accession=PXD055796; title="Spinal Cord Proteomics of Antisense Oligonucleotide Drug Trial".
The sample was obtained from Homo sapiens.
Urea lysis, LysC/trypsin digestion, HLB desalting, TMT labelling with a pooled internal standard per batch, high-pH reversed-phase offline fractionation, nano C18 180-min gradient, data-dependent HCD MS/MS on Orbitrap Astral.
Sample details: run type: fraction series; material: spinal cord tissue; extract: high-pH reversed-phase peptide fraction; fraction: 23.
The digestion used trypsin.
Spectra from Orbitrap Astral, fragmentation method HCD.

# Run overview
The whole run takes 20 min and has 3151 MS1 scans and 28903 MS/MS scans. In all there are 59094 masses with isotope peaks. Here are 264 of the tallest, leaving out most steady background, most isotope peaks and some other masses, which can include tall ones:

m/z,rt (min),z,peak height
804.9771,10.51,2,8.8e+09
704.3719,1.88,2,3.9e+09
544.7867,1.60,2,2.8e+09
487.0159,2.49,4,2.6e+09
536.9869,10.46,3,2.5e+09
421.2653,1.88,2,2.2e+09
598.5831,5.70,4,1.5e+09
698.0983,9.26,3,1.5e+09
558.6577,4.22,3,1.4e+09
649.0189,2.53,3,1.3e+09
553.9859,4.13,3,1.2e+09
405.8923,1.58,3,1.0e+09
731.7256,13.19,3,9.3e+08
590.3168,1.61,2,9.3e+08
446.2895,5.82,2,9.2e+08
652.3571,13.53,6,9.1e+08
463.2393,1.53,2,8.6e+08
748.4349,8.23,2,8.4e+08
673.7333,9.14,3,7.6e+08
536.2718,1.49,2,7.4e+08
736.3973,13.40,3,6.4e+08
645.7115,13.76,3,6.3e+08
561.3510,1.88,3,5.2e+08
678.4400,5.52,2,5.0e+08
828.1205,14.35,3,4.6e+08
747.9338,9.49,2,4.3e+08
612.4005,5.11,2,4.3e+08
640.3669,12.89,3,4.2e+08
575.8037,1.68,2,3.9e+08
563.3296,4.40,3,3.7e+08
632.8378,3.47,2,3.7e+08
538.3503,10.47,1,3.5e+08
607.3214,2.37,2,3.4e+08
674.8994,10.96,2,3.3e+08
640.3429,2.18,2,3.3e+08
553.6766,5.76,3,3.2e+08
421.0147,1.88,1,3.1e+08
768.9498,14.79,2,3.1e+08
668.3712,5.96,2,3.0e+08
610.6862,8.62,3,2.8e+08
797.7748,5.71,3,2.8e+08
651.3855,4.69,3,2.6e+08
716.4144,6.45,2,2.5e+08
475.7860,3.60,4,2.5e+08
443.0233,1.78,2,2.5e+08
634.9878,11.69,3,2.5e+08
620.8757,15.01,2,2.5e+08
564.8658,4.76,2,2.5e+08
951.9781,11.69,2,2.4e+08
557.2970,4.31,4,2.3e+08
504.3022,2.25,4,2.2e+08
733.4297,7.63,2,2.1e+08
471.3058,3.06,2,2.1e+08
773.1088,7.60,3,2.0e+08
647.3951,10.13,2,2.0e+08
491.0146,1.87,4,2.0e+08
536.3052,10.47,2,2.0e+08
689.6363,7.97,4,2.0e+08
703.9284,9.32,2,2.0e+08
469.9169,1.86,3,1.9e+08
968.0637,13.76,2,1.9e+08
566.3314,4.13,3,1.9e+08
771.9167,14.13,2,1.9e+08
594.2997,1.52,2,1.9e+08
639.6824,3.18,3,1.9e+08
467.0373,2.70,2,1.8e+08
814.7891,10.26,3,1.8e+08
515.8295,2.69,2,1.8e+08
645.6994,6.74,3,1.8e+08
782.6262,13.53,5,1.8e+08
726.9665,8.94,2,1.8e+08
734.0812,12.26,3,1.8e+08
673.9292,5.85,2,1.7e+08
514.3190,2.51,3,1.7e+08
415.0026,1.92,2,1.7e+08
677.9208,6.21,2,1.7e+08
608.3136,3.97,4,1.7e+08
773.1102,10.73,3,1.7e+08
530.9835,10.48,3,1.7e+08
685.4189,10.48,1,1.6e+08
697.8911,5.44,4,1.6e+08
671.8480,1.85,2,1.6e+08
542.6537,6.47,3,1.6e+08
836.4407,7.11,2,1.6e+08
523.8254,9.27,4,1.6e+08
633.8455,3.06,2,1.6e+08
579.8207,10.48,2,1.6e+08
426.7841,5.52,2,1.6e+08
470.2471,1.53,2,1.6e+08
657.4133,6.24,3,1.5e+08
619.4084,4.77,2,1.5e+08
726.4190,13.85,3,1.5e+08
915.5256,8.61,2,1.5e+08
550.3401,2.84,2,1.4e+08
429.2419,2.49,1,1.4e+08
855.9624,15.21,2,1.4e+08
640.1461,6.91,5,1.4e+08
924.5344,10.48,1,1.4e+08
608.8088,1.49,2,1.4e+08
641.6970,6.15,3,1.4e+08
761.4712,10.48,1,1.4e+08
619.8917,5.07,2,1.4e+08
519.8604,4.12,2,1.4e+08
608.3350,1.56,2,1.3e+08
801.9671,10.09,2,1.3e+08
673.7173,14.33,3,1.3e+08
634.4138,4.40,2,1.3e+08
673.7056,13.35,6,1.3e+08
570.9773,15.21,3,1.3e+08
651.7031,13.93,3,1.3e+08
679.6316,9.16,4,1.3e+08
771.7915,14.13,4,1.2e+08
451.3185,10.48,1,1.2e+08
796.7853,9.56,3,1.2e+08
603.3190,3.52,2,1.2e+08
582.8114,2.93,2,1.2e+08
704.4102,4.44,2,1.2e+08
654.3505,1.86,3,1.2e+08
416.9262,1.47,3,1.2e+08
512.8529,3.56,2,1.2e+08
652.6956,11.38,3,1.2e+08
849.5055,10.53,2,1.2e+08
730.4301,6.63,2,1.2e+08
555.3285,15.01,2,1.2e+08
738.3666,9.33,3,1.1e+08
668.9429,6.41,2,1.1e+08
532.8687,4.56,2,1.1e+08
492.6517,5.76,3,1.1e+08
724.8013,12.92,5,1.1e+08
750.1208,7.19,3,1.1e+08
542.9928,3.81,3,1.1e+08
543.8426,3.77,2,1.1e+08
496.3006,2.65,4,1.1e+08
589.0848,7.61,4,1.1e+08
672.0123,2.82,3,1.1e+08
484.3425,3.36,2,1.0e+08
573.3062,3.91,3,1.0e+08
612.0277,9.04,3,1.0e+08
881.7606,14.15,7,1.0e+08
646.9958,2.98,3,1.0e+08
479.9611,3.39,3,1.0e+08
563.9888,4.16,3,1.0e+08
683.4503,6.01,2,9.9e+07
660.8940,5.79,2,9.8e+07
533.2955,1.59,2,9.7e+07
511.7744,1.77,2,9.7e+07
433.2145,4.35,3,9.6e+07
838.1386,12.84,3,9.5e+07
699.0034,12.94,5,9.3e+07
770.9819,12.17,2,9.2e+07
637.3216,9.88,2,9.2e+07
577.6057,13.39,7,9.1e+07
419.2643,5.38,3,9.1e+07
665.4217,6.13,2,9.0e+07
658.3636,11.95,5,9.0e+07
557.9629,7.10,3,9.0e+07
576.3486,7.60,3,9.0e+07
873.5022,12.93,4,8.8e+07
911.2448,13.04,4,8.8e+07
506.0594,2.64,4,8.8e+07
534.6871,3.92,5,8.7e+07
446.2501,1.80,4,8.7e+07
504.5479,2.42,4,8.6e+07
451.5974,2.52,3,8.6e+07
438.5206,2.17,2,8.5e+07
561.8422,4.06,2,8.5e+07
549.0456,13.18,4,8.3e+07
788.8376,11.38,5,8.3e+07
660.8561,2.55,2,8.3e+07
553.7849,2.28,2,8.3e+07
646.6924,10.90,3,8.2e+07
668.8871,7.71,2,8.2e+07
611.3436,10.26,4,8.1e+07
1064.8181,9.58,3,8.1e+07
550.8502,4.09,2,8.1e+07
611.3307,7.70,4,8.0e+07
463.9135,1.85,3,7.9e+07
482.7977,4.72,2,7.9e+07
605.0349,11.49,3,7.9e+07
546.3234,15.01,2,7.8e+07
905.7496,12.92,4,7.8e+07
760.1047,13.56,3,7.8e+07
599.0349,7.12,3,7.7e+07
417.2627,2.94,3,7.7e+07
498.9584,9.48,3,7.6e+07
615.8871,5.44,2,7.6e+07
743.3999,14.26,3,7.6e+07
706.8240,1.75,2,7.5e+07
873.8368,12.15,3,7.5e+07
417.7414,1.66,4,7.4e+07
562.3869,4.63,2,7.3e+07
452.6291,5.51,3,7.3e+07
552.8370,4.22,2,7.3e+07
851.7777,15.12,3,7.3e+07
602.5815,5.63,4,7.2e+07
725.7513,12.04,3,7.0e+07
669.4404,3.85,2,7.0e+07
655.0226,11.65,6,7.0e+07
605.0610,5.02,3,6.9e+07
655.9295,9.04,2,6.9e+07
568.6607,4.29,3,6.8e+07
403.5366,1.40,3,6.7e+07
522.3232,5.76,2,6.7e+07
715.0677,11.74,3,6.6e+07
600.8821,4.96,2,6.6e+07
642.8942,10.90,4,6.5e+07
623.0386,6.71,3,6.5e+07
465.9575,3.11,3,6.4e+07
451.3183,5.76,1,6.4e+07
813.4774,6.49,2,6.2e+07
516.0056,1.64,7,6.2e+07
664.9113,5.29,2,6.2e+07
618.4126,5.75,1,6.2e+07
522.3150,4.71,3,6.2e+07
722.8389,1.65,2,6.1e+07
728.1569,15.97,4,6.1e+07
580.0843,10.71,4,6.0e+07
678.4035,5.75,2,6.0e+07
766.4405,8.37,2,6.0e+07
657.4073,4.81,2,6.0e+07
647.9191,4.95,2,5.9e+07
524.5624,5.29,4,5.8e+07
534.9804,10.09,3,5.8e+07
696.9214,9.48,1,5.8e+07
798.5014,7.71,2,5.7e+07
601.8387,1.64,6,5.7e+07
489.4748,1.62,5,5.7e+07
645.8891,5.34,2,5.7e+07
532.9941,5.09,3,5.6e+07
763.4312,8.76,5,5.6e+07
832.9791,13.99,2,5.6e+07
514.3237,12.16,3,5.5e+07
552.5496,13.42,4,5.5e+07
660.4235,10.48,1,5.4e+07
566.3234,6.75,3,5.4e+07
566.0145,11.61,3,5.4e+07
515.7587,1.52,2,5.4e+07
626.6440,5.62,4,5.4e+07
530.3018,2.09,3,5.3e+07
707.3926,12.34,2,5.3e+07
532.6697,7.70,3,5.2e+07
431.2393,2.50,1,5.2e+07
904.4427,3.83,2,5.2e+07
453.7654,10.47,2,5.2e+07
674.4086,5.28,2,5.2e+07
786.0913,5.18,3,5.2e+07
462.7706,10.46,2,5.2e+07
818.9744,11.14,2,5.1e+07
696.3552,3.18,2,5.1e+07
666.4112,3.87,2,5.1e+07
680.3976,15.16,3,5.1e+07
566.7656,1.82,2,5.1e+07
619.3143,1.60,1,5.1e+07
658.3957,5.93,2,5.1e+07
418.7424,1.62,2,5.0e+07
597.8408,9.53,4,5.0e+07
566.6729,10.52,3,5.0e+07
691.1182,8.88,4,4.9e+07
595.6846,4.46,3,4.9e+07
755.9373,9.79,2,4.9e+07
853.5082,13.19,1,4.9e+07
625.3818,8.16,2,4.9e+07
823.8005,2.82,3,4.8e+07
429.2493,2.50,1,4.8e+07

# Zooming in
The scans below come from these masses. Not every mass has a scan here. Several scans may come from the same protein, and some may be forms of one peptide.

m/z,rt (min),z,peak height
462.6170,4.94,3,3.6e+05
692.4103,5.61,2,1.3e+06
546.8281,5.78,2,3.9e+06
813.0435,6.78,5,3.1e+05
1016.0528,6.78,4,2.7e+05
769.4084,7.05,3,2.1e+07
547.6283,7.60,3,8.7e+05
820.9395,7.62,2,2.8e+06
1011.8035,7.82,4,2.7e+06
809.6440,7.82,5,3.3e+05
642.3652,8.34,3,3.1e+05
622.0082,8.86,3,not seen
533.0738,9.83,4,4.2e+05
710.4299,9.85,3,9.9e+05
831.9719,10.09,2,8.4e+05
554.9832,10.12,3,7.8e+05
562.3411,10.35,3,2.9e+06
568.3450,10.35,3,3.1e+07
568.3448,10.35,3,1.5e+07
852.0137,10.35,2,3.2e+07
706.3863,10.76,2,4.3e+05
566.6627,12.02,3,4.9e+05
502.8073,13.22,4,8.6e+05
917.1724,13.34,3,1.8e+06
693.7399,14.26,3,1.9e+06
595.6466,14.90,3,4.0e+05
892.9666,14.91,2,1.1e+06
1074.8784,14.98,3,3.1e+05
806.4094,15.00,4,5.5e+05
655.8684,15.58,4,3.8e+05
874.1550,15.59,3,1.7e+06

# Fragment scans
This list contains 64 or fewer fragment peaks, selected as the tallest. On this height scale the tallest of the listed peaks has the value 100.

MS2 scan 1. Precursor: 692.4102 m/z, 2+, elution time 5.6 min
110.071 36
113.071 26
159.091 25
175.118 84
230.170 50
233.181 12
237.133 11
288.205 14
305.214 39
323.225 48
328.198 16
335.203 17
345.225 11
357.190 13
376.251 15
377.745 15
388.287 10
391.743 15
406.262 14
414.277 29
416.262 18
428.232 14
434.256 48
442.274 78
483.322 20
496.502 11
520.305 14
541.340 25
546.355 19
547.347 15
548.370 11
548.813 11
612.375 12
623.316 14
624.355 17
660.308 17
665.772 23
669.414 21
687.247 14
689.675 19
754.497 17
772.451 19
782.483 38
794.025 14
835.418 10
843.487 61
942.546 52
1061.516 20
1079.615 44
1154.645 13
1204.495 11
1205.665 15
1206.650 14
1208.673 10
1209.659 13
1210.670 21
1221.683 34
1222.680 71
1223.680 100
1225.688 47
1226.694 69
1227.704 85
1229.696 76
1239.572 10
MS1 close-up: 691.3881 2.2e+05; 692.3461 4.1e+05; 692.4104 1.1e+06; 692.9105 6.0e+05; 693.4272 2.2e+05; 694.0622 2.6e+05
Peptide candidates:
#1 (tmtpro)-HVAGLWAGLR (99%)
Protein: EMILIN-1 (EMILIN1, Q9Y6C2)
Peak annotations: 110.071 [H immonium], 159.091 [W immonium], 175.118 [y1], 288.205 [y2], 305.214 [cleaved tag], 328.198 [y3-NH3], 345.225 [y3], 357.190 [internal-GLW], 391.743 [b5^2], 414.277 [a1], 416.262 [y4], 428.232 [internal-AGLW], 442.274 [b1], 520.305 [b7^2], 541.340 [b2], 548.813 [b8^2], 612.375 [b3], 772.451 [y7], 782.483 [b5], 843.487 [y8], 942.546 [y9]

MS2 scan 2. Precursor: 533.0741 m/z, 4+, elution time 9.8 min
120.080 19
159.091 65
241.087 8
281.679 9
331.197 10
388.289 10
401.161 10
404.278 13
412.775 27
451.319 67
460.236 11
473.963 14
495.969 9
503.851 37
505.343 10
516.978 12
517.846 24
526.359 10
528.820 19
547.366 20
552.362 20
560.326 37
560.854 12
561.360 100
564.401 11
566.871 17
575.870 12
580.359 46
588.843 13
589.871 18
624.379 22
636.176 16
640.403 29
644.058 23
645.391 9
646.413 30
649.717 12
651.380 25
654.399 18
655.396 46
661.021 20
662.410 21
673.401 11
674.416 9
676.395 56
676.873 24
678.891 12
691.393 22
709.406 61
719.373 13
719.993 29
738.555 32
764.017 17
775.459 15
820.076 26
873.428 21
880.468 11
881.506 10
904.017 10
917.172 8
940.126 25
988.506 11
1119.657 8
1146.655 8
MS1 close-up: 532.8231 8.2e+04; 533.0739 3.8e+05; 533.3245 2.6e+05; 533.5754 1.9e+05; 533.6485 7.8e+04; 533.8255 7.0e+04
Peptide candidates:
#1 (tmtpro)-K(tmtpro)SPLSWIEEK(tmtpro) (99%)
Protein: Biliverdin reductase A (BLVRA, P53004)
Peak annotations: 159.091 [W immonium], 281.679 [y2-H2O^2], 412.775 [b2^2], 451.319 [y1], 517.846 [b4^2], 528.820 [p-NH3^4], 552.362 [b5-H2O^2], 561.360 [b5^2], 580.359 [y2], 645.391 [b6-H2O^2], 654.399 [b6^2], 691.393 [y3-H2O], 709.406 [y3], 775.459 [b8^2]

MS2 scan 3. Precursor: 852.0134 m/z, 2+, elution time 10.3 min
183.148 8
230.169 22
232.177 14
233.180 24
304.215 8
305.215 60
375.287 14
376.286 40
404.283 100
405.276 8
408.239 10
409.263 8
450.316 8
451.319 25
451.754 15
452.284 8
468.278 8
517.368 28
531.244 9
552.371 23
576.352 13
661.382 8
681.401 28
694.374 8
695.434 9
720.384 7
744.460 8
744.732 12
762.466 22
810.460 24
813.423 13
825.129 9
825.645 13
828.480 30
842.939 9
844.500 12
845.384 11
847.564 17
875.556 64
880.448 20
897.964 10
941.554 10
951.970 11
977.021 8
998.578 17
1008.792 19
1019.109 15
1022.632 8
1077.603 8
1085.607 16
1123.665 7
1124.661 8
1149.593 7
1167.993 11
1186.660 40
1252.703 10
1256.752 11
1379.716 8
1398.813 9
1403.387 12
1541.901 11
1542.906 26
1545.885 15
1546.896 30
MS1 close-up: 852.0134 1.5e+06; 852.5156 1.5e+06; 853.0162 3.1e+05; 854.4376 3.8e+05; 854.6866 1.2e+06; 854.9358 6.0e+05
Peptide candidates:
#1 (tmtpro)-VLTSGIFETK(tmtpro) (99%)
Protein: Guanine nucleotide-binding protein G(s) subunit alpha isoforms short (GNAS, P63092)
Peak annotations: 305.215 [cleaved tag], 376.286 [a1], 404.283 [b1], 451.319 [y1], 517.368 [b2], 552.371 [y2], 681.401 [y3], 744.460 [b5-H2O], 762.466 [b5], 810.460 [y4-H2O], 828.480 [y4], 875.556 [b6], 941.554 [y5], 998.578 [y6], 1022.632 [b7], 1085.607 [y7], 1186.660 [y8], 1252.703 [b9]

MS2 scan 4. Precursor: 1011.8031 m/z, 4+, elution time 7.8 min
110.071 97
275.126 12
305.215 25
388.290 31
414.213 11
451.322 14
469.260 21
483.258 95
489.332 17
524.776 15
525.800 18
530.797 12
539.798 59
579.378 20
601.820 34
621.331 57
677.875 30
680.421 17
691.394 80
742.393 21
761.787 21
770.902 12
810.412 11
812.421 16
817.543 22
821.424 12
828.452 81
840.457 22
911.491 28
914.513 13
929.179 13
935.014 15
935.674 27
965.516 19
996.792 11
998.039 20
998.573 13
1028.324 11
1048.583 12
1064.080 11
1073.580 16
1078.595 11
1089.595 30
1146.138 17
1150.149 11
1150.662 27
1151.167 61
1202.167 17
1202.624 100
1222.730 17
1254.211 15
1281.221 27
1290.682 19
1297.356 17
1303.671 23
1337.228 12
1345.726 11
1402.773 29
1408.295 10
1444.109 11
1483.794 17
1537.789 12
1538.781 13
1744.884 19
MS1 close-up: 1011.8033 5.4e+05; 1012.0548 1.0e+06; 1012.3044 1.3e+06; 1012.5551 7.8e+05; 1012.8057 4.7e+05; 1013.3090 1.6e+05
Peptide candidates:
#1 (tmtpro)-ALSDHHIYLEGTLLK(tmtpro)PNMVTPGHAC(cam)TQK(tmtpro) (99%)
Protein: Fructose-bisphosphate aldolase A (ALDOA, P04075)
Peak annotations: 110.071 [H immonium], 275.126 [internal-HH], 305.215 [cleaved tag], 414.213 [internal-HIY], 451.322 [y1], 483.258 [b6^2], 489.332 [b2], 524.776 [y6^2], 530.797 [b7-H2O^2], 539.798 [b7^2], 579.378 [y2], 601.820 [y8^2], 621.331 [b8^2], 677.875 [b9^2], 680.421 [y3], 691.394 [b4], 742.393 [b10^2], 770.902 [b11^2], 812.421 [b12-H2O^2], 821.424 [b12^2], 828.452 [b5], 840.457 [y4], 911.491 [y5], 914.513 [b19^3], 965.516 [b6], 1078.595 [b7], 1150.662 [b15^2], 1151.167 [b15^2+i], 1202.167 [y16^2], 1202.624 [y8], 1281.221 [y18^2], 1303.671 [y9], 1337.228 [y19-NH3^2], 1345.726 [y19^2], 1483.794 [b10], 1744.884 [y13]

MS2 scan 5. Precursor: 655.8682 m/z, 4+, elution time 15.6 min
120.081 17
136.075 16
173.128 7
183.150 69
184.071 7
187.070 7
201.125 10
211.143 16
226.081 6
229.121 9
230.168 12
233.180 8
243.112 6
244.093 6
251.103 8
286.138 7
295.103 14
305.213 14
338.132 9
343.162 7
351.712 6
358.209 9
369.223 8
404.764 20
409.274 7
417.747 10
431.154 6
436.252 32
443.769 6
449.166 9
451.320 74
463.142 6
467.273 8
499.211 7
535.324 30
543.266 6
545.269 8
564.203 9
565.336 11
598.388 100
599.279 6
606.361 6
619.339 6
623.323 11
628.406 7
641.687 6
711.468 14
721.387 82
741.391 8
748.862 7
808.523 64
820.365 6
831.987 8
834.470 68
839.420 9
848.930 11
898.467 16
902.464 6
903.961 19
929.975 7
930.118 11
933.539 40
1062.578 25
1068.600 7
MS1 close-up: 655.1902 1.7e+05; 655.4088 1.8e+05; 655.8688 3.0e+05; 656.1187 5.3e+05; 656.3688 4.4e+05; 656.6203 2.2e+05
Peptide candidates:
#1 (tmtpro)-MVADLVENSYSISVPIFK(tmtpro) (99%)
Protein: Vigilin (HDLBP, Q00341)
Peak annotations: 120.081 [F immonium], 136.075 [Y immonium], 173.128 [internal-SI-CO], 183.150 [internal-PI-CO], 187.070 [internal-AD], 201.125 [internal-SI], 211.143 [internal-PI], 226.081 [internal-EN-H2O], 244.093 [internal-EN], 251.103 [internal-SY], 286.138 [internal-VAD], 305.213 [cleaved tag], 338.132 [internal-SYS], 343.162 [internal-VEN], 358.209 [internal-PIF], 404.764 [y4^2], 436.252 [b1], 451.320 [y1], 535.324 [b2], 598.388 [y2], 606.361 [b3], 711.468 [y3], 721.387 [b4], 808.523 [y4], 834.470 [b5], 933.539 [b6], 1062.578 [b7]

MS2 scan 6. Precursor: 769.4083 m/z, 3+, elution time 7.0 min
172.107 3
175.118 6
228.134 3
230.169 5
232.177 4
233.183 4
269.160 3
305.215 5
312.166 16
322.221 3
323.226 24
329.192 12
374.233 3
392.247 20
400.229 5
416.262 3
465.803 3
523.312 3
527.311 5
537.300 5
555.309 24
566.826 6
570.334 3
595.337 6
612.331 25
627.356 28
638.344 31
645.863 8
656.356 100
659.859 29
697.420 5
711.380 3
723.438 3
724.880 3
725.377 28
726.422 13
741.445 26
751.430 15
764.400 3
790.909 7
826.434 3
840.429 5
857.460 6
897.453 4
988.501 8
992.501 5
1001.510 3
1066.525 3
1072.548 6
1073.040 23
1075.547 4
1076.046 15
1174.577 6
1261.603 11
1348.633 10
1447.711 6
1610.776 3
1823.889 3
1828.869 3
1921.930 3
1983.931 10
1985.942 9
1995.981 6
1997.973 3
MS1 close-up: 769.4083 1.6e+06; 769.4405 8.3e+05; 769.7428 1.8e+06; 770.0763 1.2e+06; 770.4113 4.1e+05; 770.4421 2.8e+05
Peptide candidates: unassigned

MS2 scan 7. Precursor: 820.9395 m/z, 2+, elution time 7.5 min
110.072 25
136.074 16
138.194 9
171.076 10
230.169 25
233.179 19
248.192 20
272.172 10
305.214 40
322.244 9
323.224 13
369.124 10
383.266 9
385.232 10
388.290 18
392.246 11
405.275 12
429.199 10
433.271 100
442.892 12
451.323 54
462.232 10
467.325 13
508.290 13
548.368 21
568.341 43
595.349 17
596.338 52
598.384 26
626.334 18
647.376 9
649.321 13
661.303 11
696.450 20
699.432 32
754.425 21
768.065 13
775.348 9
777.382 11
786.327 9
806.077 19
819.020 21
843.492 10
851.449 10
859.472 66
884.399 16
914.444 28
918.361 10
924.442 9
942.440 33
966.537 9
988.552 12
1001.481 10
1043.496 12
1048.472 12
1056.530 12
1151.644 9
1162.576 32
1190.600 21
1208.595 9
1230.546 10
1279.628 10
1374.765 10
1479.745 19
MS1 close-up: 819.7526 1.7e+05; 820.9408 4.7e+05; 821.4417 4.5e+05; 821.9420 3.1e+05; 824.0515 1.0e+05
Peptide candidates:
#1 (tmtpro)-QYWC(cam)TFK(tmtpro) (99%)
Protein: Fermitin family homolog 2 (FERMT2, Q96AC1)
Peak annotations: 136.074 [Y immonium], 305.214 [cleaved tag], 405.275 [a1], 433.271 [b1], 451.323 [y1], 568.341 [a2], 596.338 [b2], 598.384 [y2], 699.432 [y3], 754.425 [a3], 859.472 [y4], 914.444 [a4], 924.442 [b4-H2O], 942.440 [b4], 1043.496 [b5], 1190.600 [y6-H2O], 1208.595 [y6]

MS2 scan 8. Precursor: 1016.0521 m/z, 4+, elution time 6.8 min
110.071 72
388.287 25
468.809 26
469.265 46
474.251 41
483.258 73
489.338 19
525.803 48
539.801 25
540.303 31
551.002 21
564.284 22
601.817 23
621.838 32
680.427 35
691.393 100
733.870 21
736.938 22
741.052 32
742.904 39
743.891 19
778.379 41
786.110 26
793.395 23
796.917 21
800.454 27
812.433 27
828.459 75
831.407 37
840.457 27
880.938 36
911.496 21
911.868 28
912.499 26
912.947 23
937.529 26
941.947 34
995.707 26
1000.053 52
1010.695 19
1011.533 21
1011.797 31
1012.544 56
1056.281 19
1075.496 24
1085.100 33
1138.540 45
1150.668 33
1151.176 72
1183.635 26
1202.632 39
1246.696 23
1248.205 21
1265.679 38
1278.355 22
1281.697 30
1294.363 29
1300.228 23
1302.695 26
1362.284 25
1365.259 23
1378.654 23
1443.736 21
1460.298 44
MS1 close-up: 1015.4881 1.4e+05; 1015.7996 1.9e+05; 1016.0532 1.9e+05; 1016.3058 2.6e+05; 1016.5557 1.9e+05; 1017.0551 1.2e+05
Peptide candidates:
#1 (tmtpro)-ALSDHHIYLEGTLLK(tmtpro)PNM(ox)VTPGHAC(cam)TQK(tmtpro) at M+1 (80%)
#2 (tmtpro)-ALSDHHIYLEGTLLK(tmtpro)P(ox)NMVTPGHAC(cam)TQK(tmtpro) at M+1 (10%)
Protein: Fructose-bisphosphate aldolase A (ALDOA, P04075)
Peak annotations (best match): 110.071 [H immonium], 474.251 [b6-H2O^2], 483.258 [b6^2], 489.338 [b2], 539.801 [b7^2], 540.303 [b7^2+i], 601.817 [y8^2], 680.427 [y3], 691.393 [b4], 800.454 [a5], 812.433 [b12-H2O^2], 828.459 [b5], 840.457 [y4], 880.938 [y13^2], 911.496 [y5], 912.499 [y5+i], 1011.533 [p-NH3^4], 1150.668 [b15^2], 1151.176 [b15^2+i], 1202.632 [y8]

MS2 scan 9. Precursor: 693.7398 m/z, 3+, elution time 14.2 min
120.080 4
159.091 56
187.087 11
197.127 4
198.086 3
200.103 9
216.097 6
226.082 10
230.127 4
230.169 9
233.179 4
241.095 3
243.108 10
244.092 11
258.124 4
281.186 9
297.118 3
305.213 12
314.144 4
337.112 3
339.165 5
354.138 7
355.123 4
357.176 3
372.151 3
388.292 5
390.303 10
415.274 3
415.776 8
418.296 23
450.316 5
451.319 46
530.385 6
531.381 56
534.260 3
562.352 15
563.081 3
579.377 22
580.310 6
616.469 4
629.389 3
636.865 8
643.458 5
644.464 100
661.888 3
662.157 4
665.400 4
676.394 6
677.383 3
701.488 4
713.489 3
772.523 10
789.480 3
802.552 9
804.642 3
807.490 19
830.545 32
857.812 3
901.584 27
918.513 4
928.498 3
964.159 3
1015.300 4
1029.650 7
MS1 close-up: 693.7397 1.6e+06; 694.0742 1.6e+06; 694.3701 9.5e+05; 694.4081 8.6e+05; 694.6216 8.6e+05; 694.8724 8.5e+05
Peptide candidates:
#1 (tmtpro)-LLLWAQNELDQK(tmtpro) (99%)
Protein: Glucose-induced degradation protein 8 homolog (GID8, Q9NWU2)
Peak annotations: 159.091 [W immonium], 200.103 [internal-AQ], 216.097 [internal-NE-CO], 226.082 [internal-NE-H2O], 230.127 [internal-WA-CO], 243.108 [internal-QN], 244.092 [internal-NE], 258.124 [internal-WA], 305.213 [cleaved tag], 314.144 [internal-AQN], 339.165 [internal-NEL-H2O], 354.138 [internal-QNE-H2O], 357.176 [internal-NEL], 372.151 [internal-QNE], 390.303 [a1], 418.296 [b1], 451.319 [y1], 531.381 [b2], 562.352 [y2-NH3], 579.377 [y2], 616.469 [a3], 644.464 [b3], 676.394 [y3-H2O], 677.383 [y3-NH3], 789.480 [y4-H2O], 802.552 [a4], 807.490 [y4], 830.545 [b4], 901.584 [b5], 918.513 [y5-H2O], 1029.650 [b6]

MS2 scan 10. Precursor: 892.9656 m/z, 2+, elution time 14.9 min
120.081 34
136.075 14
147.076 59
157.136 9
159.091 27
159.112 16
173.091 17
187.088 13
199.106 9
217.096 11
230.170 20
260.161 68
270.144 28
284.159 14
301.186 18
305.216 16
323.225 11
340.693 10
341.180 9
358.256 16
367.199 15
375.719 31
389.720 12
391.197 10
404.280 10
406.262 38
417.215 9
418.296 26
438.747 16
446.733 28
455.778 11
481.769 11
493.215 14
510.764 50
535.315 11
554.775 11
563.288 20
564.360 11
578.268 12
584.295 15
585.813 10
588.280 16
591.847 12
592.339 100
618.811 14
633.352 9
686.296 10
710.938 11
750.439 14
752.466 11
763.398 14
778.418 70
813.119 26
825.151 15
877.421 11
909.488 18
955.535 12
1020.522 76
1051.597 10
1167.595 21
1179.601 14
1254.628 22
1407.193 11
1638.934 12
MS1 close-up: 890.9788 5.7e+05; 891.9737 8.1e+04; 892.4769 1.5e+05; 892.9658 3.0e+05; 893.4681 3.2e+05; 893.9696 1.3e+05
Peptide candidates:
#1 (tmtpro)-TWWNQFSVTALQ (99%)
Protein: Synaptic vesicle membrane protein VAT-1 homolog (VAT1, Q99536)
Peak annotations: 120.081 [F immonium], 147.076 [y1], 159.091 [W immonium], 173.091 [internal-TA], 260.161 [y2], 305.216 [cleaved tag], 406.262 [b1], 592.339 [b2], 778.418 [b3], 1020.522 [b5], 1167.595 [b6], 1254.628 [b7]

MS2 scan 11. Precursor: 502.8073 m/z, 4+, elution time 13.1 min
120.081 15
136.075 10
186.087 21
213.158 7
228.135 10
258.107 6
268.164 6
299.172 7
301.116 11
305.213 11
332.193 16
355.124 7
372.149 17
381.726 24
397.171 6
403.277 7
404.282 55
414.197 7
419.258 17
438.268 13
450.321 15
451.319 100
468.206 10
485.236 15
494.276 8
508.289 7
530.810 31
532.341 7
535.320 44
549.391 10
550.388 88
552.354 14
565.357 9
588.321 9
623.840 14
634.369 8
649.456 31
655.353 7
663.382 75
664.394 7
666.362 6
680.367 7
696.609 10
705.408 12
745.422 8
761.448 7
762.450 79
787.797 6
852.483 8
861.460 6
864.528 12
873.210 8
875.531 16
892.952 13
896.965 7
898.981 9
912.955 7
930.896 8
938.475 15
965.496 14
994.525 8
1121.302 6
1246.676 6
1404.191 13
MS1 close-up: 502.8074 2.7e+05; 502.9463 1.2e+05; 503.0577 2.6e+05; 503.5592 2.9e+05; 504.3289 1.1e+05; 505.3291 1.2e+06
Peptide candidates:
#1 (tmtpro)-VMQVLNADAIVVK(tmtpro) (99%)
Protein: Staphylococcal nuclease domain-containing protein 1 (SND1, Q7KZF4)
Peak annotations: 186.087 [internal-NA], 213.158 [internal-VL], 228.135 [internal-QV], 258.107 [internal-ADA], 299.172 [internal-LNA], 301.116 [internal-NAD], 305.213 [cleaved tag], 372.149 [internal-NADA], 404.282 [b1], 414.197 [internal-LNAD], 451.319 [y1], 535.320 [b2], 550.388 [y2], 649.456 [y3], 663.382 [b3], 745.422 [b4-NH3], 762.450 [b4], 875.531 [b5], 1246.676 [b9]

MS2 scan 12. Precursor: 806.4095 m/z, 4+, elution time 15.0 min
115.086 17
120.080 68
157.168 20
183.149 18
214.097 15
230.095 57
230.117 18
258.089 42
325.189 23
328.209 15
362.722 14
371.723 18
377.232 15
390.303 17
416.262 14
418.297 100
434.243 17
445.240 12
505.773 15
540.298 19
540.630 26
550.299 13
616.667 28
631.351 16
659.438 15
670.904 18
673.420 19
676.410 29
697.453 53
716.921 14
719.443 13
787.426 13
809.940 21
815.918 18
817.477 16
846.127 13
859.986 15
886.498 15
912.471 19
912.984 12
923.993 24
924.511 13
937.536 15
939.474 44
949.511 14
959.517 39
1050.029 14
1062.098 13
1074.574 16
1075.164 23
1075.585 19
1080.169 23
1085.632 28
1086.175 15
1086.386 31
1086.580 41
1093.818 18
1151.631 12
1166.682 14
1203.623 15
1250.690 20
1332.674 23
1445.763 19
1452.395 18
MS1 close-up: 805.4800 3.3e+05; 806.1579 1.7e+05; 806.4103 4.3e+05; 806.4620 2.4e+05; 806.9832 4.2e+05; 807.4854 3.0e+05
Peptide candidates:
#1 (tmtpro)-LPGTSGC(cam)FPC(cam)PLNALEEHNFLFQLR at M+1 (90%)
Protein: Trafficking protein particle complex subunit 14 (TRAPPC14, Q8WVR3)
Peak annotations: 120.080 [F immonium], 325.189 [internal-PLN], 390.303 [a1], 416.262 [y3], 418.297 [b1], 673.420 [b4], 676.410 [y5], 815.918 [y13^2], 817.477 [b6], 912.471 [y15-NH3^2], 937.536 [y7], 1074.574 [y8], 1075.585 [y8+i], 1203.623 [y9], 1332.674 [y10], 1445.763 [y11]

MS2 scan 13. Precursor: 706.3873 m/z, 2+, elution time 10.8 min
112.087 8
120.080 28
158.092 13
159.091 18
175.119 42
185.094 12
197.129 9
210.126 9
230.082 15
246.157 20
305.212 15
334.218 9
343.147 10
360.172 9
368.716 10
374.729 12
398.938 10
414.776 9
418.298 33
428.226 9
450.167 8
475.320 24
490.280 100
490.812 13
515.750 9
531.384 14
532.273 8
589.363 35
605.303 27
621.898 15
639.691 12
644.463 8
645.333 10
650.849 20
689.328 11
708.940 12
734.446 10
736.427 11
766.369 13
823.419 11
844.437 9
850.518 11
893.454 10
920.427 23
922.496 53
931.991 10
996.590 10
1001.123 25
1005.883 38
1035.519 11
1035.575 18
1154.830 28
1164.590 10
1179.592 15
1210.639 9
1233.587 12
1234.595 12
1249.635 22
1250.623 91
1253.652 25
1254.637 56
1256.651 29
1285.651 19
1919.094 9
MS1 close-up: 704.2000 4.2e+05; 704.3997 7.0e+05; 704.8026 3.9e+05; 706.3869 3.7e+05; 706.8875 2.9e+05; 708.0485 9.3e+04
Peptide candidates:
#1 (tmtpro)-GLNFADLMAR (99%)
Protein: Synaptic vesicle membrane protein VAT-1 homolog (VAT1, Q99536)
Peak annotations: 112.087 [R-NH3 immonium], 120.080 [F immonium], 158.092 [y1-NH3], 175.119 [y1], 246.157 [y2], 305.212 [cleaved tag], 360.172 [y3-NH3], 475.320 [b2], 490.280 [y4], 589.363 [b3], 605.303 [y5], 736.427 [b4], 823.419 [y7], 920.427 [y8-NH3], 922.496 [b6], 1035.575 [b7]

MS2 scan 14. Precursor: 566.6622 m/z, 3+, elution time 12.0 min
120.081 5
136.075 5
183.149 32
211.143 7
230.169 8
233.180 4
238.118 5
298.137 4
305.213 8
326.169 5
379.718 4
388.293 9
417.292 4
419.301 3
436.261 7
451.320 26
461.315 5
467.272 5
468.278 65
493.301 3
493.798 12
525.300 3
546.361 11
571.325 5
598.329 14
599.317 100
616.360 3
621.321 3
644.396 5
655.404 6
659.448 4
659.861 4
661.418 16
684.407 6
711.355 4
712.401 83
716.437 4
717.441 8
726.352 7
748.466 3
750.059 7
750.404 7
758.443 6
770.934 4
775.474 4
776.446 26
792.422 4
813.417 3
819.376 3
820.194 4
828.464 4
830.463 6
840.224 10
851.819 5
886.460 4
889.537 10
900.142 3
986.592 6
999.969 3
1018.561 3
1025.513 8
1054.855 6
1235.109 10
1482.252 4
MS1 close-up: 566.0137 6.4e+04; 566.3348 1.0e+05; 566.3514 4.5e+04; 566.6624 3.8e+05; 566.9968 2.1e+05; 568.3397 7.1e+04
Peptide candidates:
#1 (tmtpro)-YMLPLDN(-nh3)LK(tmtpro) (75%)
Protein: Dynamin-2 (DNM2, P50570) (or a close relative), if the peptide is right
Peak annotations: 136.075 [Y immonium], 183.149 [internal-LP-CO], 211.143 [internal-LP], 305.213 [cleaved tag], 326.169 [internal-PLD], 379.718 [y4-H2O^2], 436.261 [y5-H2O^2], 451.320 [y1], 468.278 [b1], 493.798 [y6^2], 571.325 [a2], 599.317 [b2], 644.396 [y3-NH3], 661.418 [y3], 684.407 [a3], 712.401 [b3], 758.443 [y4-H2O], 776.446 [y4], 889.537 [y5], 986.592 [y6]

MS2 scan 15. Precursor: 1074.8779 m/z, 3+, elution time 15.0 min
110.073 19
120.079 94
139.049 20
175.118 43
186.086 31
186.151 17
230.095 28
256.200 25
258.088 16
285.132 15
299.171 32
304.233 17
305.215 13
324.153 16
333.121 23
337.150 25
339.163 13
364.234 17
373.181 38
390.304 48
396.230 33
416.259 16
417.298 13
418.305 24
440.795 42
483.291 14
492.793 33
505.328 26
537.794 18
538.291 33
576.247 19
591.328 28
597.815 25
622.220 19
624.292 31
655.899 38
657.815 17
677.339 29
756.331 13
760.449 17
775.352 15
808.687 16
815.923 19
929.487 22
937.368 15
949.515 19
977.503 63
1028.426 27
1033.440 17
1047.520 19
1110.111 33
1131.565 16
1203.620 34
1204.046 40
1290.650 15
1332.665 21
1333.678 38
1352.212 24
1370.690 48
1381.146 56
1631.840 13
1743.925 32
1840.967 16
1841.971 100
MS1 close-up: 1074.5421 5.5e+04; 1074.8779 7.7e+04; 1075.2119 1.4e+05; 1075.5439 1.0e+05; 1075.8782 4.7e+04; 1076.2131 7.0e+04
Peptide candidates:
#1 (tmtpro)-LPGTSGC(cam)FPC(cam)PLNALEEHNFLFQLR at M+1 (90%)
Protein: Trafficking protein particle complex subunit 14 (TRAPPC14, Q8WVR3)
Peak annotations: 110.073 [H immonium], 120.079 [F immonium], 175.118 [y1], 299.171 [internal-LNA], 305.215 [cleaved tag], 390.304 [a1], 416.259 [y3], 537.794 [y8^2], 538.291 [y8^2+i], 760.449 [b5], 815.923 [y13^2], 977.503 [b7], 1203.620 [y9], 1332.665 [y10], 1333.678 [y10+i], 1743.925 [y14], 1840.967 [y15], 1841.971 [y15+i]

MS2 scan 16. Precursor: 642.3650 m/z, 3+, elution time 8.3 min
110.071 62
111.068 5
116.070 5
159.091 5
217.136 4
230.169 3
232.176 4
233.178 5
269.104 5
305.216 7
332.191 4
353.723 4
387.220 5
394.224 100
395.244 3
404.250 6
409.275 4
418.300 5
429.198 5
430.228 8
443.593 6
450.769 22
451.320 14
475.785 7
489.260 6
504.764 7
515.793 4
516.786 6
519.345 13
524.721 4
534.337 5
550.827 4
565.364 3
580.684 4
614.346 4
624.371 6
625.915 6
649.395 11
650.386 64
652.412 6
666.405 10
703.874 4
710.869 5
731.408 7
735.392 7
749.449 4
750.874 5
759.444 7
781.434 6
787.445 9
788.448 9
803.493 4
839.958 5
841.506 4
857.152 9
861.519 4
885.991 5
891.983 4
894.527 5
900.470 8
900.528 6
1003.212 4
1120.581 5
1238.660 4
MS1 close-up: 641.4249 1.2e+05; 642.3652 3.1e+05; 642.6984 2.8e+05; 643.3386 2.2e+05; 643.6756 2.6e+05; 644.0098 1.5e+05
Peptide candidates:
#1 (tmtpro)-TIMHLMIN(deam)NTK(tmtpro) (95%)
Protein: Dynamin-2 (DNM2, P50570) (or a close relative)
Peak annotations: 110.071 [H immonium], 269.104 [internal-MH], 305.216 [cleaved tag], 394.224 [b4^2], 450.769 [b5^2], 451.320 [y1], 504.764 [y6-NH3^2], 519.345 [b2], 650.386 [b3], 666.405 [y3], 703.874 [y9^2], 759.444 [a4], 781.434 [y4], 787.445 [b4], 788.448 [b4+i], 894.527 [y5], 900.528 [b5]

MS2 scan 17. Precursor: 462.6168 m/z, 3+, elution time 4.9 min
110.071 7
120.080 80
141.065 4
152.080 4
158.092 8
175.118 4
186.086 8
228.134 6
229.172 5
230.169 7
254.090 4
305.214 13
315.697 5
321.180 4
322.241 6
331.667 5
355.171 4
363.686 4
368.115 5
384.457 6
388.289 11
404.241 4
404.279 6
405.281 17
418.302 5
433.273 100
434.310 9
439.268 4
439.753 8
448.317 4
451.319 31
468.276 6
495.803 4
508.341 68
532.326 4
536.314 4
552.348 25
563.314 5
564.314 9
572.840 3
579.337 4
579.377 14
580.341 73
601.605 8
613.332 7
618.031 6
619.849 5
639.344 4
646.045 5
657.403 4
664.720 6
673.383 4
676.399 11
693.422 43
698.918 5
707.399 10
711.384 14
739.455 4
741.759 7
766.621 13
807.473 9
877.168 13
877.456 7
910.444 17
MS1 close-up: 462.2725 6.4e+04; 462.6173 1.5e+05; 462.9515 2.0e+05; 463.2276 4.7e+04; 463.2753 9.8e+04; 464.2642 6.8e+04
Peptide candidates:
#1 (tmtpro)-QFLNAGK(tmtpro) (99%)
Protein: Biliverdin reductase A (BLVRA, P53004)
Peak annotations: 120.080 [F immonium], 158.092 [internal-NA-CO], 186.086 [internal-NA], 228.134 [internal-LN], 305.214 [cleaved tag], 405.281 [a1], 433.273 [b1], 451.319 [y1], 508.341 [y2], 552.348 [a2], 563.314 [b2-NH3], 579.377 [y3], 580.341 [b2], 676.399 [b3-NH3], 693.422 [b3], 807.473 [b4]

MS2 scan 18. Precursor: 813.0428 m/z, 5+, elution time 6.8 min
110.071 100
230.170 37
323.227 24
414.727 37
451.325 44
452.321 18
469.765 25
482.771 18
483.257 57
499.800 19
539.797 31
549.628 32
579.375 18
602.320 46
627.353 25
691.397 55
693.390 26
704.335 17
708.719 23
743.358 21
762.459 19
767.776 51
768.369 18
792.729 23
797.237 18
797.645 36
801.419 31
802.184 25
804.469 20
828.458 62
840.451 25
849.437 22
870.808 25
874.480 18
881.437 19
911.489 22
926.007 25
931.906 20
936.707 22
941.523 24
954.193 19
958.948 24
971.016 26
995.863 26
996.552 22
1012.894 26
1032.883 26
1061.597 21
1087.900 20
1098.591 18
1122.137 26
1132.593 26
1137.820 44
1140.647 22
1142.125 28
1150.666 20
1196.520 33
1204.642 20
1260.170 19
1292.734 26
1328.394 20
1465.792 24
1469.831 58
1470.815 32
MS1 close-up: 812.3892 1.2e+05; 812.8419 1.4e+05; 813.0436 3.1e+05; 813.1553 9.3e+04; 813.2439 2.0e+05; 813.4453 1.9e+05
Peptide candidates:
#1 (tmtpro)-ALSDHHIYLEGTLLK(tmtpro)PNMVTP(ox)GHAC(cam)TQK(tmtpro) at M+1 (50%)
#2 (tmtpro)-ALSDHHIYLEGTLLK(tmtpro)PNM(ox)VTPGHAC(cam)TQK(tmtpro) at M+1 (35%)
Protein: Fructose-bisphosphate aldolase A (ALDOA, P04075)
Peak annotations (best match): 110.071 [H immonium], 414.727 [b5^2], 451.325 [y1], 483.257 [b6^2], 539.797 [b7^2], 579.375 [y2], 691.397 [b4], 828.458 [b5], 840.451 [y4], 911.489 [y5], 1150.666 [b15^2]

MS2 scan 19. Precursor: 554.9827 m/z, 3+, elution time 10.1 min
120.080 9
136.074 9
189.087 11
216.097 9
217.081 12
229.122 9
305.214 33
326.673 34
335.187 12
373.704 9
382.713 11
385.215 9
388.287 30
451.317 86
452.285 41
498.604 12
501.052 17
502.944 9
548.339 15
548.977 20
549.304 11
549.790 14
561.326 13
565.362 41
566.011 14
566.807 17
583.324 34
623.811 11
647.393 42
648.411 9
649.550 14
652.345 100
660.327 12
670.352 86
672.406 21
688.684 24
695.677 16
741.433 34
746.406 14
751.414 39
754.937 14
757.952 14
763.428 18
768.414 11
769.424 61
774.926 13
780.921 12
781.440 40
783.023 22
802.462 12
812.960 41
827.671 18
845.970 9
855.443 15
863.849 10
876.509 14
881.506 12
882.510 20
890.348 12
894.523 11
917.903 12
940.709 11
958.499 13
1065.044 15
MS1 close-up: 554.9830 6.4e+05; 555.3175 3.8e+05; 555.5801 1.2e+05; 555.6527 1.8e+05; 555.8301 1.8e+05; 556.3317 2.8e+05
Peptide candidates:
#1 (tmtpro)-FMSVLDTNK(tmtpro) (99%)
Protein: Protein S100-A3 (S100A3, P33764)
Peak annotations: 120.080 [F immonium], 189.087 [internal-DT-CO], 216.097 [internal-TN], 217.081 [internal-DT], 305.214 [cleaved tag], 382.713 [y4-NH3^2], 451.317 [y1], 452.285 [b1], 548.339 [y2-NH3], 548.977 [p-H2O^3], 549.304 [p-NH3^3], 565.362 [y2], 583.324 [b2], 648.411 [y3-H2O], 652.345 [b3-H2O], 670.352 [b3], 741.433 [a4], 751.414 [b4-H2O], 763.428 [y4-H2O], 769.424 [b4], 781.440 [y4], 876.509 [y5-H2O], 882.510 [b5], 894.523 [y5]

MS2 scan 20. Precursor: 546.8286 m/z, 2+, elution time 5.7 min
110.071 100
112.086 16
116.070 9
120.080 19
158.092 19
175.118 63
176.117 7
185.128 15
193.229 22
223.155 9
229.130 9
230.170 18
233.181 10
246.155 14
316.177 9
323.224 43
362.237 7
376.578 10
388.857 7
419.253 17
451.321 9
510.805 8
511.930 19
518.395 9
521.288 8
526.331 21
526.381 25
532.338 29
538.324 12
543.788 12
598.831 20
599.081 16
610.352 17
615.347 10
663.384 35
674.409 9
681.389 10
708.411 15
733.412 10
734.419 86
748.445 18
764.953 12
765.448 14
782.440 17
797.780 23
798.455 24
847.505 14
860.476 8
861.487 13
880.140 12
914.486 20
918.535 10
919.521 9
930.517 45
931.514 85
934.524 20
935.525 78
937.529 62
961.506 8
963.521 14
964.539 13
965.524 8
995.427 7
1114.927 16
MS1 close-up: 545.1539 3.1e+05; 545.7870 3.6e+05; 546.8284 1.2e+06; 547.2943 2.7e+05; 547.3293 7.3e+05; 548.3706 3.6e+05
Peptide candidates:
#1 (tmtpro)-NLMALAR (98%)
Protein: Synaptic vesicle membrane protein VAT-1 homolog (VAT1, Q99536)
Peak annotations: 112.086 [R-NH3 immonium], 158.092 [y1-NH3], 175.118 [y1], 229.130 [y2-NH3], 246.155 [y2], 419.253 [b1], 532.338 [b2], 538.324 [p-NH3^2], 663.384 [b3], 674.409 [y6], 734.419 [b4], 847.505 [b5], 918.535 [b6]

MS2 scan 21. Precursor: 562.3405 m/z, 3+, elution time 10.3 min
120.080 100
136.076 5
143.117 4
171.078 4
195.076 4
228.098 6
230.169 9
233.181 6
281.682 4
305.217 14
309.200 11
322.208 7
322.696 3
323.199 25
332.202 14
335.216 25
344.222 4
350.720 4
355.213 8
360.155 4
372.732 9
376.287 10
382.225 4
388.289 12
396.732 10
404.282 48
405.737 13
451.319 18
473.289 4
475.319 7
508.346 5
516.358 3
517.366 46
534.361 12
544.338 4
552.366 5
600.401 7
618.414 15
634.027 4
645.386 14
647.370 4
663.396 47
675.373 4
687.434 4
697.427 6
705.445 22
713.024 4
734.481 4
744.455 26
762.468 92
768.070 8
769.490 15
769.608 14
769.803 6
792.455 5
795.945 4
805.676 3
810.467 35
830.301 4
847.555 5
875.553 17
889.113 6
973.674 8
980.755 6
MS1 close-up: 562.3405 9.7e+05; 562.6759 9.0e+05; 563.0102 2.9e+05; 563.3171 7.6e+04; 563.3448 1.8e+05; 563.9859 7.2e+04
Relative to scan 3, the neutral mass is about 18.01 Da lighter. Shared peaks include that scan's b1, b2, b5, b6 and y1. Shifted by that mass: that scan's y2 to 534.361, y3 to 663.396, y4 to 810.467.
Peptide candidates:
#1 (tmtpro)-VLTSGIFET(-h2o)K(tmtpro) (60%)
#2 (tmtpro)-VLTSGIFE(-h2o)TK(tmtpro) (30%)
Protein: Guanine nucleotide-binding protein G(s) subunit alpha isoforms short (GNAS, P63092)
Peak annotations (best match): 120.080 [F immonium], 323.199 [y3-H2O^2], 332.202 [y3^2], 360.155 [internal-FET(-h2o)], 376.287 [a1], 396.732 [y4-H2O^2], 404.282 [b1], 405.737 [y4^2], 451.319 [y1], 517.366 [b2], 534.361 [y2], 600.401 [b3-H2O], 618.414 [b3], 645.386 [y3-H2O], 663.396 [y3], 687.434 [b4-H2O], 705.445 [b4], 744.455 [b5-H2O], 762.468 [b5], 792.455 [y4-H2O], 810.467 [y4], 847.555 [a6], 875.553 [b6]

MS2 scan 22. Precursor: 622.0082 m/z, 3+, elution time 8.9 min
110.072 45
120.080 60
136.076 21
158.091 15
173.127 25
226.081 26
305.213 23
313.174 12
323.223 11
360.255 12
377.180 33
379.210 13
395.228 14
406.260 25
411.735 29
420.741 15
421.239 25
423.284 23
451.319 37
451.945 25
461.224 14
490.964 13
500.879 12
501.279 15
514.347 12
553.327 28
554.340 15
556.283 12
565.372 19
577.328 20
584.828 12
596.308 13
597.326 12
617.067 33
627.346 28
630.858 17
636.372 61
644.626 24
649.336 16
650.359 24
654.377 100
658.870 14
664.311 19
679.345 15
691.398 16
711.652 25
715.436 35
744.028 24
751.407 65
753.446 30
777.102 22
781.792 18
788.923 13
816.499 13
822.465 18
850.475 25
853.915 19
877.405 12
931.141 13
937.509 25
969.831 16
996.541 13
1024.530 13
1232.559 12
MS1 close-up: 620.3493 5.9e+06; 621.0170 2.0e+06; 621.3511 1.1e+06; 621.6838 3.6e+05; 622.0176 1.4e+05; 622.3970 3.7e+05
Peptide candidates:
#1 (tmtpro)-TFTVSSSVTFQVTR (99%)
Protein: Cell adhesion molecule 3 (CADM3, Q8N126)
Peak annotations: 120.080 [F immonium], 158.091 [y1-NH3], 305.213 [cleaved tag], 377.180 [internal-TFQ], 406.260 [b1], 553.327 [b2], 556.283 [y10^2], 636.372 [b3-H2O], 650.359 [y5], 654.377 [b3], 751.407 [y6], 753.446 [b4], 822.465 [b5-H2O], 850.475 [y7], 937.509 [y8], 1024.530 [y9]

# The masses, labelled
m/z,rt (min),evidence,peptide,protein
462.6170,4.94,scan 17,(tmtpro)-QFLNAGK(tmtpro),BLVRA
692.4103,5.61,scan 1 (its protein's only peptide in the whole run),(tmtpro)-HVAGLWAGLR,EMILIN1 (rests on one peptide)
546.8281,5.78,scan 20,(tmtpro)-NLMALAR,VAT1
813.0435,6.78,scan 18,(tmtpro)-ALSDHHIYLEGTLLK(tmtpro)PNMVTP(ox)GHAC(cam)TQK(tmtpro) at M+1 (site uncertain),ALDOA
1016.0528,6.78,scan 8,(tmtpro)-ALSDHHIYLEGTLLK(tmtpro)PNM(ox)VTPGHAC(cam)TQK(tmtpro) at M+1 (site uncertain),ALDOA
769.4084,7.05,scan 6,unlabelled,-
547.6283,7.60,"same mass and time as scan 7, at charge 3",(tmtpro)-QYWC(cam)TFK(tmtpro),FERMT2
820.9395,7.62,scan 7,(tmtpro)-QYWC(cam)TFK(tmtpro),FERMT2
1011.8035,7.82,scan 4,(tmtpro)-ALSDHHIYLEGTLLK(tmtpro)PNMVTPGHAC(cam)TQK(tmtpro),ALDOA
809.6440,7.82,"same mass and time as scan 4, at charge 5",(tmtpro)-ALSDHHIYLEGTLLK(tmtpro)PNMVTPGHAC(cam)TQK(tmtpro),ALDOA
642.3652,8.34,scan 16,(tmtpro)-TIMHLMIN(deam)NTK(tmtpro),DNM2 (or a close relative)
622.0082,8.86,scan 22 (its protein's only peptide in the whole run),(tmtpro)-TFTVSSSVTFQVTR,CADM3 (rests on one peptide)
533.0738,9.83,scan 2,(tmtpro)-K(tmtpro)SPLSWIEEK(tmtpro),BLVRA
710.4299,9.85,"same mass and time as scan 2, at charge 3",(tmtpro)-K(tmtpro)SPLSWIEEK(tmtpro),BLVRA
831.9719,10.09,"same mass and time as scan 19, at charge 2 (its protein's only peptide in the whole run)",(tmtpro)-FMSVLDTNK(tmtpro),S100A3 (rests on one peptide)
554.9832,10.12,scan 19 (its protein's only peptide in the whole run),(tmtpro)-FMSVLDTNK(tmtpro),S100A3 (rests on one peptide)
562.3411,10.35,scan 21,(tmtpro)-VLTSGIFET(-h2o)K(tmtpro) (site uncertain),GNAS
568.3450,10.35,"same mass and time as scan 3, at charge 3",(tmtpro)-VLTSGIFETK(tmtpro),GNAS
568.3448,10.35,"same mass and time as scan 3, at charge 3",(tmtpro)-VLTSGIFETK(tmtpro),GNAS
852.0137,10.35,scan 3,(tmtpro)-VLTSGIFETK(tmtpro),GNAS
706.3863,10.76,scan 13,(tmtpro)-GLNFADLMAR,VAT1
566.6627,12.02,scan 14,(tmtpro)-YMLPLDN(-nh3)LK(tmtpro) (uncertain),"DNM2 (or a close relative), if the peptide is right"
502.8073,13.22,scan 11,(tmtpro)-VMQVLNADAIVVK(tmtpro),SND1
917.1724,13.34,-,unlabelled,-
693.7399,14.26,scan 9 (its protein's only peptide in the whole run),(tmtpro)-LLLWAQNELDQK(tmtpro),GID8 (rests on one peptide)
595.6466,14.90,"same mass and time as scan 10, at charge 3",(tmtpro)-TWWNQFSVTALQ,VAT1
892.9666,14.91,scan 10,(tmtpro)-TWWNQFSVTALQ,VAT1
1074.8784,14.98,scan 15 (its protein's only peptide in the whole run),(tmtpro)-LPGTSGC(cam)FPC(cam)PLNALEEHNFLFQLR at M+1,TRAPPC14 (rests on one peptide)
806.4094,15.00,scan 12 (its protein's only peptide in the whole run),(tmtpro)-LPGTSGC(cam)FPC(cam)PLNALEEHNFLFQLR at M+1,TRAPPC14 (rests on one peptide)
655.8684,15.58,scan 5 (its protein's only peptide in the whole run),(tmtpro)-MVADLVENSYSISVPIFK(tmtpro),HDLBP (rests on one peptide)
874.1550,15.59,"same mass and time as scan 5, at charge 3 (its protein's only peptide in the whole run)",(tmtpro)-MVADLVENSYSISVPIFK(tmtpro),HDLBP (rests on one peptide)

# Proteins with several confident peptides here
- Scans 2 and 17: 2 peptides of Biliverdin reductase A (BLVRA, P53004). These scans cover residues 86-92 and 210-219 of its 296 residues.
- Scans 10, 13 and 20: 3 peptides of Synaptic vesicle membrane protein VAT-1 homolog (VAT1, Q99536). These scans cover residues 87-96 and 297-315 of its 393 residues.